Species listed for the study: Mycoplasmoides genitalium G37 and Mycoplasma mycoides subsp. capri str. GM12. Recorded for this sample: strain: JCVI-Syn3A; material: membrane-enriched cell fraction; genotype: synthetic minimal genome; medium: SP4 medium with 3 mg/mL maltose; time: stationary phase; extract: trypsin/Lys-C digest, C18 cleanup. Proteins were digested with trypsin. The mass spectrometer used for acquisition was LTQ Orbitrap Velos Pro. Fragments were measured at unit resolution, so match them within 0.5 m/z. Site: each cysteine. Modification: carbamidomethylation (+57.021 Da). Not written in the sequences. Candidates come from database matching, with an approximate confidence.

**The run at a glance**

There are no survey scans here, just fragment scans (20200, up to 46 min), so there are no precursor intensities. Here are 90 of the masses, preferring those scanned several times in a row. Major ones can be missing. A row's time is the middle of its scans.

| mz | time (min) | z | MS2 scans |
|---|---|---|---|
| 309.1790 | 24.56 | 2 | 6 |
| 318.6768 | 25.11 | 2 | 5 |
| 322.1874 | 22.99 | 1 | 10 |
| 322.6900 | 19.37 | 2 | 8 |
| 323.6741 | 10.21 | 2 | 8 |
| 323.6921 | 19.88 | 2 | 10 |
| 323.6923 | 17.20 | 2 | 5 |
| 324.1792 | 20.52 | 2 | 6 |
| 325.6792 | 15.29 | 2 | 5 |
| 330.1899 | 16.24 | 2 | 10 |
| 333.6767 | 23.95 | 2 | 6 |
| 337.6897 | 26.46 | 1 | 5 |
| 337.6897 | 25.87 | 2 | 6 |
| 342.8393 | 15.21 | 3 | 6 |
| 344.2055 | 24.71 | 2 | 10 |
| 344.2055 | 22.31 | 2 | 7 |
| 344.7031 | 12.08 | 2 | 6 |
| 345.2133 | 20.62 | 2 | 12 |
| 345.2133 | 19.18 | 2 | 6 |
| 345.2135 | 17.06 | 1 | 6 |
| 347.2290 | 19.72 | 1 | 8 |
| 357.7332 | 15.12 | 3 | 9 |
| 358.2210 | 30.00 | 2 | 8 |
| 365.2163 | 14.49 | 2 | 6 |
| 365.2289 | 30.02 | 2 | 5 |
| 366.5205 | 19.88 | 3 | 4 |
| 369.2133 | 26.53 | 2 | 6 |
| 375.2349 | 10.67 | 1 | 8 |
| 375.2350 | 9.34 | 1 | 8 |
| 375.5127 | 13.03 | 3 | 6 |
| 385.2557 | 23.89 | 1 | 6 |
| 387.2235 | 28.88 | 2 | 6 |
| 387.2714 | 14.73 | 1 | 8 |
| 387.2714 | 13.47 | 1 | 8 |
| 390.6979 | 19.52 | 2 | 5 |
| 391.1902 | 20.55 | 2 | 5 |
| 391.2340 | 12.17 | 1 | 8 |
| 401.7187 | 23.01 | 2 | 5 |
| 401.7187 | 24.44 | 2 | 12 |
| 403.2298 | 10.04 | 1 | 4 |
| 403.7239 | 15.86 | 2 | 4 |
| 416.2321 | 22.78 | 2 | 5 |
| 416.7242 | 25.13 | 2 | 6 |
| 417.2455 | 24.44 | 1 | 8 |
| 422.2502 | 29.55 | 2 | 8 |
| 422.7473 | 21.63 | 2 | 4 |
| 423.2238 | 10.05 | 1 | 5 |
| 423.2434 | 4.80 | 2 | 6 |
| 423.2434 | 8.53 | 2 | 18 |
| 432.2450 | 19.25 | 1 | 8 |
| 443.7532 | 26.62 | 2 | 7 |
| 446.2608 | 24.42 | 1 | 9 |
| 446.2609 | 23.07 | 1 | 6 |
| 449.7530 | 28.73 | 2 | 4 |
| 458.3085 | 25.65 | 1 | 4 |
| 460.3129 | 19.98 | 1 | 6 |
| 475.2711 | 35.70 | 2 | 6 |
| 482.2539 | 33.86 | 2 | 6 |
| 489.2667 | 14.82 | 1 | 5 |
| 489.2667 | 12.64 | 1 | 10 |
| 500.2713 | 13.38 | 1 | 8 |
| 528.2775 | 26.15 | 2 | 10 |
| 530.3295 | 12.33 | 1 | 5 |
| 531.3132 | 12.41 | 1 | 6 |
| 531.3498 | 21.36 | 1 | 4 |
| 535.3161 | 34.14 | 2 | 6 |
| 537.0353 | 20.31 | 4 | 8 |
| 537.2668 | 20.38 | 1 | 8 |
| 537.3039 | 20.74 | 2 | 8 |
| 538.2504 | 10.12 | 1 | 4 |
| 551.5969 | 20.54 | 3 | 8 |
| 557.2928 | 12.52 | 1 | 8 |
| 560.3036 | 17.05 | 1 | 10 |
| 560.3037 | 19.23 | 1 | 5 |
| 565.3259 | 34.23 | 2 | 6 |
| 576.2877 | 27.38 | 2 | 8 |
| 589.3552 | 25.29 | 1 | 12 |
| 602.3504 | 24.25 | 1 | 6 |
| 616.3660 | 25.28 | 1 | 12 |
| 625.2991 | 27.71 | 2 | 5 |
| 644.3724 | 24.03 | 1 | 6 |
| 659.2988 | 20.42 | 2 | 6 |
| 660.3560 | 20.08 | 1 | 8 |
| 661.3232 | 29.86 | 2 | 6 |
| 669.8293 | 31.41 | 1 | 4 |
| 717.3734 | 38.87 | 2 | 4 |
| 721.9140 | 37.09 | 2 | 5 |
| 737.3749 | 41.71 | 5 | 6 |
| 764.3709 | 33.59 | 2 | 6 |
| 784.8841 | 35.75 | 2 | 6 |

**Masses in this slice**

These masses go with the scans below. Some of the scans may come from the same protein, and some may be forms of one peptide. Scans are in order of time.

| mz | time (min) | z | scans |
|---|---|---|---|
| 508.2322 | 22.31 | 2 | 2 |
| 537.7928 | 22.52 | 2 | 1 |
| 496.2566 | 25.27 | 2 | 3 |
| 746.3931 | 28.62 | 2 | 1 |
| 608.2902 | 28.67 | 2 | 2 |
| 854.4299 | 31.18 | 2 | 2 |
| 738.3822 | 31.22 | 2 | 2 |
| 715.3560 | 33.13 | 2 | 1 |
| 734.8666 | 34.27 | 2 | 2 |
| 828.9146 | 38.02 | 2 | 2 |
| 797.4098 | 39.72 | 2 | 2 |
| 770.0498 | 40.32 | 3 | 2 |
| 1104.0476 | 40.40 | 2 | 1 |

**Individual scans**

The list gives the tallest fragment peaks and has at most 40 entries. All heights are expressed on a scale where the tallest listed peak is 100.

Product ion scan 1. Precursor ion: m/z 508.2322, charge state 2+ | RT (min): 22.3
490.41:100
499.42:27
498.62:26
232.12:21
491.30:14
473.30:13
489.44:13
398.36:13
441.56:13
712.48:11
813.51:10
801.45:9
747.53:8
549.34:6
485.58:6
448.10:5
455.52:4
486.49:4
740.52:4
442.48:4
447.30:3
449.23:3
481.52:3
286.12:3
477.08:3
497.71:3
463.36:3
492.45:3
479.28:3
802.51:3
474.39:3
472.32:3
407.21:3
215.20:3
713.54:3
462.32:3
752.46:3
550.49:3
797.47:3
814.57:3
Best match: DSTYSDTVK - 99%
From: Lipoprotein (TS59_0548, A0AAE2JSU1, Mycoplasma mycoides)
Explained peaks: 232.12 y4(2+), 286.12 b3-18, 398.36 y7-18(2+), 462.32 y4, 499.42 prec-18(2+), 549.34 y5, 550.49 y5 isotope, 712.48 y6, 713.54 y6 isotope, 752.46 b7-18, 813.51 y7, 814.57 y7 isotope

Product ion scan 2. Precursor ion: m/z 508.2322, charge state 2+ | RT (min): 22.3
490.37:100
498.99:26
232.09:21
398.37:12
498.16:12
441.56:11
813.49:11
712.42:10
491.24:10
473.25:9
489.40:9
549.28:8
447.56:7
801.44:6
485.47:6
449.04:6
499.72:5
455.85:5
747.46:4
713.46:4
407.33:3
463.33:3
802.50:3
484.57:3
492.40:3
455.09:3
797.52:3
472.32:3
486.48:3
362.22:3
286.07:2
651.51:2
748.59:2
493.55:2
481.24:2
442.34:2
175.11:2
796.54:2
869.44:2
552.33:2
The same precursor as scan 1 and at about the same time. Recurring here: that scan's y4(2+), y5, y6 and y7.
Best match: DSTYSDTVK - 99%
From: Lipoprotein (TS59_0548, A0AAE2JSU1, Mycoplasma mycoides)
Explained peaks: 175.11 a2, 232.09 y4(2+), 286.07 b3-18, 398.37 y7-18(2+), 407.33 y7(2+), 498.99 prec-18(2+), 549.28 y5, 712.42 y6, 713.46 y6 isotope, 796.54 y7-17, 813.49 y7, 869.44 b8

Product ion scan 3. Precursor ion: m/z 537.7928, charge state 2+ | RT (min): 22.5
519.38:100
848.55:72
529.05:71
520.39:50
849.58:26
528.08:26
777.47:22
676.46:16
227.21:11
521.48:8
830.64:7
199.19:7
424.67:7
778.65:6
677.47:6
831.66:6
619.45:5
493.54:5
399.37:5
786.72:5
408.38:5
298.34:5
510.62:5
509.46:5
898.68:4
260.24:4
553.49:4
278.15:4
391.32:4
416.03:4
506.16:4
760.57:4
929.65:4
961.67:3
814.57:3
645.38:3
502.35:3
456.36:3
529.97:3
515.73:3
Best match: ILATGTQENK - 99%
From: Thioredoxin reductase (trxB, A0AAE2EJ00, Mycoplasma mycoides)
Explained peaks: 227.21 b2, 298.34 b3, 399.37 b4, 456.36 b5, 529.05 prec-18(2+), 619.45 y5, 676.46 y6, 677.47 y6 isotope, 777.47 y7, 778.65 y7 isotope, 814.57 b8, 848.55 y8, 849.58 y8 isotope, 961.67 y9

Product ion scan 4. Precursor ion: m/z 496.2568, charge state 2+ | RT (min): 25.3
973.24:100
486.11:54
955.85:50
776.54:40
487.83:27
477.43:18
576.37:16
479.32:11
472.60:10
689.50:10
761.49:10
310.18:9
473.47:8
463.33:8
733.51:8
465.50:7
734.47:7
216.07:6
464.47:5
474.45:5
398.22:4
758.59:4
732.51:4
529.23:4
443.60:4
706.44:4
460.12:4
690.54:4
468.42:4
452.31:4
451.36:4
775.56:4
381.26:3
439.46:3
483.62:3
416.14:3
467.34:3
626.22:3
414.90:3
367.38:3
Best match: NTSLIDNSK - 99%
From: Lipoprotein (TS59_0548, A0AAE2JSU1, Mycoplasma mycoides)
Explained peaks: 398.22 b4-18, 439.46 y8(2+), 463.33 y4, 576.37 y5, 689.50 y6, 690.54 y6 isotope, 776.54 y7

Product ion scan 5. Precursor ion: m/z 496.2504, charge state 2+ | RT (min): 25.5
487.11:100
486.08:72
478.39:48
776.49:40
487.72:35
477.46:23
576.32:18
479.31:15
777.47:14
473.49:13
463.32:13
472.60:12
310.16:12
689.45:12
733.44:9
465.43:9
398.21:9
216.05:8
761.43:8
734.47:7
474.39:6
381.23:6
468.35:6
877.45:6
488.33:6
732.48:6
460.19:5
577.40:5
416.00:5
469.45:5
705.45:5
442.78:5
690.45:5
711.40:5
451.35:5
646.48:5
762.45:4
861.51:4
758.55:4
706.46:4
Same precursor as scan 4 and at about the same time. The peaks in common include that scan's y4, y5, y6 and y7.
Best match: NTSLIDNSK - 90%
From: Lipoprotein (TS59_0548, A0AAE2JSU1, Mycoplasma mycoides)
Explained peaks: 216.05 b2, 398.21 b4-18, 463.32 y4, 487.11 prec-18(2+), 576.32 y5, 577.40 y5 isotope, 689.45 y6, 690.45 y6 isotope, 776.49 y7, 777.47 y7 isotope, 877.45 y8

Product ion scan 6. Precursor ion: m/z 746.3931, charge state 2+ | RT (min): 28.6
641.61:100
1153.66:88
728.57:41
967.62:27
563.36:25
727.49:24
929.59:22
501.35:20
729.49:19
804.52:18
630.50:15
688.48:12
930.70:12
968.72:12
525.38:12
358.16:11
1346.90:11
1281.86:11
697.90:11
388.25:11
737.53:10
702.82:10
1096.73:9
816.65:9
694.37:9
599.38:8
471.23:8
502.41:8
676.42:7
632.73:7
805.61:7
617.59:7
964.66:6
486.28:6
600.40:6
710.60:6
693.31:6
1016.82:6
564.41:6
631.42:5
Best match: PIKGEYGAISNSQK - 99%
From: Lipoprotein (TS59_0548, A0AAE2JSU1, Mycoplasma mycoides)
Explained peaks: 525.38 b5, 563.36 y5, 564.41 y5 isotope, 641.61 y12(2+), 676.42 y6, 688.48 b6, 697.90 y13(2+), 727.49 b7-18, 737.53 prec-18(2+), 804.52 y8, 805.61 y8 isotope, 816.65 b8, 929.59 b9, 930.70 b9 isotope, 967.62 y9, 968.72 y9 isotope, 1016.82 b10, 1096.73 y10, 1153.66 y11, 1281.86 y12

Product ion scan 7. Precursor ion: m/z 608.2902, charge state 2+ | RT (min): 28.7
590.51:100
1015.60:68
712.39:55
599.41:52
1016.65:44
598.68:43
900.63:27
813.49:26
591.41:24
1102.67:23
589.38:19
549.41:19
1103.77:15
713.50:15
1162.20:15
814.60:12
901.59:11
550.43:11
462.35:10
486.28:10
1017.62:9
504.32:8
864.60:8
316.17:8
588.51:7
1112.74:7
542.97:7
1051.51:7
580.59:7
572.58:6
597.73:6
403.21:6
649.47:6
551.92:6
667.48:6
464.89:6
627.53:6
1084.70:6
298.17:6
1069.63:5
Compared with scan 1, the neutral mass is about 200.12 Da heavier. Shared peaks include scan 1's y4, y5, y6 and y7.
Best match: LSDSTYSDTVK - 99%
From: Lipoprotein (TS59_0548, A0AAE2JSU1, Mycoplasma mycoides)
Explained peaks: 298.17 b3-18, 316.17 b3, 403.21 b4, 462.35 y4, 486.28 b5-18, 504.32 b5, 542.97 y10-18(2+), 549.41 y5, 551.92 y10(2+), 599.41 prec-18(2+), 649.47 b6-18, 667.48 b6, 712.39 y6, 713.50 y6 isotope, 813.49 y7, 814.60 y7 isotope, 900.63 y8, 901.59 y8 isotope, 1015.60 y9, 1016.65 y9 isotope, 1051.51 b10-18, 1069.63 b10, 1084.70 y10-18, 1102.67 y10, 1103.77 y10 isotope

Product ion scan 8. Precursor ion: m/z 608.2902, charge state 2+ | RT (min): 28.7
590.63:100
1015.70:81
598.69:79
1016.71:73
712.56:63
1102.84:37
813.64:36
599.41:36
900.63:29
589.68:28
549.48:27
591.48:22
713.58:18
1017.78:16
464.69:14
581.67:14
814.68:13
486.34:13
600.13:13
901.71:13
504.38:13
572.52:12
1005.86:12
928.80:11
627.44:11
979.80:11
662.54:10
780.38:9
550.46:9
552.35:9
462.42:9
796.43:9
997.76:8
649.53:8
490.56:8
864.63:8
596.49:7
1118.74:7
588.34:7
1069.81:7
The same precursor as scan 7 and at about the same time. The peaks in common include scan 7's b10, y4, y5, y6, y7, y8, y9 and y10.
Best match: LSDSTYSDTVK - 99%
From: Lipoprotein (TS59_0548, A0AAE2JSU1, Mycoplasma mycoides)
Explained peaks: 462.42 y4, 486.34 b5-18, 504.38 b5, 549.48 y5, 550.46 y5 isotope, 599.41 prec-18(2+), 649.53 b6-18, 712.56 y6, 713.58 y6 isotope, 813.64 y7, 814.68 y7 isotope, 900.63 y8, 901.71 y8 isotope, 1015.70 y9, 1069.81 b10, 1102.84 y10

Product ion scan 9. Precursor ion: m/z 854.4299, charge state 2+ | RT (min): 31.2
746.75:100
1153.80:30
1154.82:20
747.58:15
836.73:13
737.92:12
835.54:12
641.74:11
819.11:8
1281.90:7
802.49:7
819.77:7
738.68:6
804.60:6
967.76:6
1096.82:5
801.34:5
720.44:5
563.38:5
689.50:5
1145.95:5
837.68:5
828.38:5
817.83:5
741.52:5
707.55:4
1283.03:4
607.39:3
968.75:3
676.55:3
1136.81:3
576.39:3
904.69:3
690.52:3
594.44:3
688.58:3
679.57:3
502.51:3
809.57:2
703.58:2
Compared with scan 6, this peptide measures about 216.07 Da heavier. Recurring here: scan 6's y5, y6, y8, y9, y10, y11, y12 and y12(2+). Moved by the same mass: scan 6's b5 to 741.52 (b7 here), b6 to 904.69 (b8 here), b9 to 1145.95 (b11 here).
Best match: TDPIKGEYGAISNSQK - 99%
From: Lipoprotein (TS59_0548, A0AAE2JSU1, Mycoplasma mycoides)
Explained peaks: 563.38 y5, 594.44 b6-18, 641.74 y12(2+), 676.55 y6, 741.52 b7, 746.75 y14(2+), 804.60 y8, 904.69 b8, 967.76 y9, 968.75 y9 isotope, 1096.82 y10, 1136.81 y11-17, 1145.95 b11, 1153.80 y11, 1154.82 y11 isotope, 1281.90 y12, 1283.03 y12 isotope

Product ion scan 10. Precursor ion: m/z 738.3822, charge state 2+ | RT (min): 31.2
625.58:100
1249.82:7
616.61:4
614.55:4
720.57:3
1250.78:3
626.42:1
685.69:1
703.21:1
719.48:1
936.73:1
Best match: LIPTDSSGQDLTTK - 55%
From: Lipoprotein (TS59_0548, A0AAE2JSU1, Mycoplasma mycoides), if the peptide is right
Explained peaks: 625.58 y12(2+), 1249.82 y12, 1250.78 y12 isotope

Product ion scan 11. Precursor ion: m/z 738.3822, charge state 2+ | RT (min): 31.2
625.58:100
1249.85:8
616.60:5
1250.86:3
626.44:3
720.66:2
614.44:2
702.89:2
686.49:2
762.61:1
Best match: LIPTDSSGQDLTTK - 55%
From: Lipoprotein (TS59_0548, A0AAE2JSU1, Mycoplasma mycoides), if the peptide is right
Explained peaks: 625.58 y12(2+), 1249.85 y12, 1250.86 y12 isotope

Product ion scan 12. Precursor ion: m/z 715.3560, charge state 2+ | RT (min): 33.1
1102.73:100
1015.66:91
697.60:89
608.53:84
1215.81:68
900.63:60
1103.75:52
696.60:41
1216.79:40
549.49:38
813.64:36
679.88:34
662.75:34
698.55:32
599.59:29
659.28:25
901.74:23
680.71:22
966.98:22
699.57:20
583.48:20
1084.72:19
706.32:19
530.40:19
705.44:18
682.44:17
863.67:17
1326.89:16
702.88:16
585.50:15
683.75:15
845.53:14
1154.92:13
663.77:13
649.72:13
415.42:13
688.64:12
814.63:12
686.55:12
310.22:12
Compared with scan 7, this peptide measures about 214.13 Da heavier. Recurring here: that scan's y5, y7, y8, y9 and y10. Shifted by that mass, divided by the ion's charge: that scan's b3 to 530.40 (b5 here), y10(2+) to 659.28 (y12(2+) here).
Best match: LTLSDSTYSDTVK - 99%
From: Lipoprotein (TS59_0548, A0AAE2JSU1, Mycoplasma mycoides)
Explained peaks: 310.22 b3-18, 415.42 b4, 530.40 b5, 549.49 y5, 599.59 b6-18 or y11-18(2+), 608.53 y11(2+), 659.28 y12(2+), 706.32 prec-18(2+), 813.64 y7, 814.63 y7 isotope, 863.67 b8-18, 900.63 y8, 901.74 y8 isotope, 1015.66 y9, 1084.72 y10-18, 1102.73 y10, 1103.75 y10 isotope, 1215.81 y11, 1216.79 y11 isotope

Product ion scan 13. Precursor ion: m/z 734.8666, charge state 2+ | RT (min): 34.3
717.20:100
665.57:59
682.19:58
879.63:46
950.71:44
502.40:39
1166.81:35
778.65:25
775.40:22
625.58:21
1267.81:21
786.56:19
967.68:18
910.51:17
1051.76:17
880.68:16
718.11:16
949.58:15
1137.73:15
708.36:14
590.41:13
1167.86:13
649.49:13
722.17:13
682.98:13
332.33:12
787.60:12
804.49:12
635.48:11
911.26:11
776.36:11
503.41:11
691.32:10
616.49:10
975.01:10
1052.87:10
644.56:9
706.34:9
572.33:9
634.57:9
Best match: NSTDTATLYGLANK - 99%
From: Lipoprotein (TS59_0548, A0AAE2JSU1, Mycoplasma mycoides)
Explained peaks: 332.33 y3, 502.40 y5, 503.41 y5 isotope, 572.33 b6-18, 590.41 b6, 634.57 y12(2+), 665.57 y6, 691.32 b7, 778.65 y7, 786.56 b8-18, 787.60 b8-18 isotope, 804.49 b8, 879.63 y8, 880.68 y8 isotope, 949.58 b9-18, 950.71 y9, 967.68 b9, 1051.76 y10, 1052.87 y10 isotope, 1137.73 b11, 1166.81 y11, 1167.86 y11 isotope, 1267.81 y12

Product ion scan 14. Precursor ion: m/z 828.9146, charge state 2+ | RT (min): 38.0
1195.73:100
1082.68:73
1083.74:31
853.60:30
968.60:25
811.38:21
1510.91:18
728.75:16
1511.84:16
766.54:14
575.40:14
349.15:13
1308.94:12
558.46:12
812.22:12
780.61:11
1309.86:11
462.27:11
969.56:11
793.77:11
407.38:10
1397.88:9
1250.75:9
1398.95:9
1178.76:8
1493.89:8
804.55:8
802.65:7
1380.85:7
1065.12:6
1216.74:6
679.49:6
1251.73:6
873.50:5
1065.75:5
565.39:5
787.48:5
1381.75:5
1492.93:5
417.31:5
Best match: SNFILNDSSNSAFIK - 99%
From: Lipoprotein (TS59_0548, A0AAE2JSU1, Mycoplasma mycoides)
Explained peaks: 349.15 b3, 407.38 y3, 462.27 b4, 558.46 b5-17, 565.39 y5, 575.40 b5, 679.49 y6, 728.75 y13(2+), 766.54 y7, 787.48 b7-17, 804.55 b7, 853.60 y8, 873.50 b8-18, 968.60 y9, 969.56 y9 isotope, 1065.75 y10-17, 1082.68 y10, 1083.74 y10 isotope, 1178.76 y11-17, 1195.73 y11, 1250.75 b12, 1251.73 b12 isotope, 1308.94 y12, 1309.86 y12 isotope, 1380.85 b13-17, 1381.75 b13-17 isotope, 1397.88 b13, 1398.95 b13 isotope, 1492.93 b14-18, 1493.89 b14-17, 1510.91 b14, 1511.84 b14 isotope

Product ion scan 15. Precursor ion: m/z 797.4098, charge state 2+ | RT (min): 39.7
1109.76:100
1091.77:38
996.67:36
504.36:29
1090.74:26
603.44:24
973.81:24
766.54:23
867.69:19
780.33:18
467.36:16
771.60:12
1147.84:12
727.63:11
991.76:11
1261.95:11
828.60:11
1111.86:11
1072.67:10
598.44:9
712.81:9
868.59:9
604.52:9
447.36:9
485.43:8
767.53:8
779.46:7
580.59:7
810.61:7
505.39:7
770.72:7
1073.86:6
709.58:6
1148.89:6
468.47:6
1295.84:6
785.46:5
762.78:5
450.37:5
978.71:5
Best match: GIQSVLETYVGNDAK - 99%
From: Lipoprotein (TS59_0548, A0AAE2JSU1, Mycoplasma mycoides)
Explained peaks: 447.36 y4, 467.36 b5-18, 485.43 b5, 504.36 y5, 505.39 y5 isotope, 580.59 b6-18, 598.44 b6, 603.44 y6, 604.52 y6 isotope, 709.58 b7-18, 712.81 y13(2+), 727.63 b7, 766.54 y7, 767.53 y7 isotope, 810.61 b8-18, 828.60 b8, 867.69 y8, 868.59 y8 isotope, 978.71 y9-18, 991.76 b9, 996.67 y9, 1072.67 b10-18, 1090.74 b10, 1109.76 y10, 1147.84 b11, 1148.89 b11 isotope, 1261.95 b12, 1295.84 y12

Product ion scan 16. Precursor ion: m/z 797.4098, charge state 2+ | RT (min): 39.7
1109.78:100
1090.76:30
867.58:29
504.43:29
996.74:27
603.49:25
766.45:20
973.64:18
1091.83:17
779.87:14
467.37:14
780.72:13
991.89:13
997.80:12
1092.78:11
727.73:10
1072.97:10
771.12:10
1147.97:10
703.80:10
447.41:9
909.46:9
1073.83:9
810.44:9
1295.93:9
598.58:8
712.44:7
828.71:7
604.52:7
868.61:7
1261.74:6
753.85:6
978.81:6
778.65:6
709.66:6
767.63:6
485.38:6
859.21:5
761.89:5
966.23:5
The same precursor as scan 15 and at about the same time. Shared peaks include that scan's y5, y6, y7, y8, y9, y10, y12 and y13(2+).
Best match: GIQSVLETYVGNDAK - 99%
From: Lipoprotein (TS59_0548, A0AAE2JSU1, Mycoplasma mycoides)
Explained peaks: 447.41 y4, 467.37 b5-18, 485.38 b5, 504.43 y5, 598.58 b6, 603.49 y6, 604.52 y6 isotope, 709.66 b7-18, 712.44 y13(2+), 727.73 b7, 766.45 y7, 767.63 y7 isotope, 828.71 b8, 867.58 y8, 868.61 y8 isotope, 973.64 b9-18, 978.81 y9-18, 991.89 b9, 996.74 y9, 997.80 y9 isotope, 1090.76 b10, 1091.83 b10 isotope, 1109.78 y10, 1147.97 b11, 1261.74 b12, 1295.93 y12

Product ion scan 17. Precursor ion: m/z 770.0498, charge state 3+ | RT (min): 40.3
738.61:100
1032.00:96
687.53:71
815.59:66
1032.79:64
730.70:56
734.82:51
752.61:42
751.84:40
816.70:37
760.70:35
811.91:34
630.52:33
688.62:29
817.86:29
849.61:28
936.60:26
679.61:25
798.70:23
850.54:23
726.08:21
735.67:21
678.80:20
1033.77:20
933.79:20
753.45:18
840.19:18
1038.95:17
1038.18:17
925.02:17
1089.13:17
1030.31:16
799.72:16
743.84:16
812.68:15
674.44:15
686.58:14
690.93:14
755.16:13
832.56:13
Best match: TDLIENYPGFETIQGPDLASK - 90%
From: Thioredoxin reductase (trxB, A0AAE2EJ00, Mycoplasma mycoides)
Explained peaks: 630.52 y6, 686.58 b6, 687.53 y7, 688.62 y7 isotope, 690.93 b12(2+), 730.70 y14(2+), 738.61 b13-18(2+), 815.59 y8, 816.70 y8 isotope, 832.56 b7-17, 840.19 b15(2+), 849.61 b7, 933.79 y17(2+)

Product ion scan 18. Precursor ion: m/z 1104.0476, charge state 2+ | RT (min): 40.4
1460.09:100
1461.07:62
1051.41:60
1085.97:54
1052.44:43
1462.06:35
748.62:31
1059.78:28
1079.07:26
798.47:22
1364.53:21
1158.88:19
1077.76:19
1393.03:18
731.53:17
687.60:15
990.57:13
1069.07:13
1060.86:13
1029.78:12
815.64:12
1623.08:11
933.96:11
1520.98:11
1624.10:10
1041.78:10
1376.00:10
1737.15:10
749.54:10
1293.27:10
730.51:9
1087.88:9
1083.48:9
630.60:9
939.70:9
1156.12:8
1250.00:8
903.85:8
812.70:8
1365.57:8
Relative to scan 17, this peptide measures about 101.05 Da lighter. Recurring here: scan 17's y6, y7 and y8. Shifted by that mass: that scan's b7 to 748.62 (b6 here).
Best match: DLIENYPGFETIQGPDLASK - 90%
From: Thioredoxin reductase (trxB, A0AAE2EJ00, Mycoplasma mycoides)
Explained peaks: 630.60 y6, 687.60 y7, 730.51 b6-18 or y14(2+), 731.53 b6-17, 748.62 b6, 749.54 b6 isotope, 815.64 y8, 1029.78 y10, 1158.88 y11, 1393.03 b12, 1460.09 y14, 1461.07 y14 isotope, 1520.98 b13, 1623.08 y15, 1624.10 y15 isotope, 1737.15 y16

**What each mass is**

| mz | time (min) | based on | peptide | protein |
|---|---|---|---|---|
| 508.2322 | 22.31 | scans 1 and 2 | DSTYSDTVK | Lipoprotein (A0AAE2JSU1) |
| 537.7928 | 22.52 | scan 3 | ILATGTQENK | trxB |
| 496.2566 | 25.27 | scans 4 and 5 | NTSLIDNSK | Lipoprotein (A0AAE2JSU1) |
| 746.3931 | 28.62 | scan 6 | PIKGEYGAISNSQK | Lipoprotein (A0AAE2JSU1) |
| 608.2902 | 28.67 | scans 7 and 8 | LSDSTYSDTVK | Lipoprotein (A0AAE2JSU1) |
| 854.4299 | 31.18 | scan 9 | TDPIKGEYGAISNSQK | Lipoprotein (A0AAE2JSU1) |
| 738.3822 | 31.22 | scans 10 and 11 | LIPTDSSGQDLTTK (uncertain) | Lipoprotein (A0AAE2JSU1), if the peptide is right |
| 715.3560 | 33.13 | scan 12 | LTLSDSTYSDTVK | Lipoprotein (A0AAE2JSU1) |
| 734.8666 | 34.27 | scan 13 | NSTDTATLYGLANK | Lipoprotein (A0AAE2JSU1) |
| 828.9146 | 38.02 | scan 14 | SNFILNDSSNSAFIK | Lipoprotein (A0AAE2JSU1) |
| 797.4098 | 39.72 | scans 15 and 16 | GIQSVLETYVGNDAK | Lipoprotein (A0AAE2JSU1) |
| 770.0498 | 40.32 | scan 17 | TDLIENYPGFETIQGPDLASK | trxB |
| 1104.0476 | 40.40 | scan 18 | DLIENYPGFETIQGPDLASK | trxB |

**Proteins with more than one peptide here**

- Scans 1, 2, 4, 5, 6, 7, 8, 9, 12, 13, 14, 15 and 16: 9 peptides of Lipoprotein (TS59_0548, A0AAE2JSU1, Mycoplasma mycoides). These scans cover residues 114-127, 168-182, 372-387, 447-461, 519-531 and 795-803 of its 970 residues. Scans 10 and 11 may belong here too.
- Scans 3, 17 and 18: 3 peptides of Thioredoxin reductase (trxB, A0AAE2EJ00, Mycoplasma mycoides). These scans cover residues 49-69 and 113-122 of its 310 residues.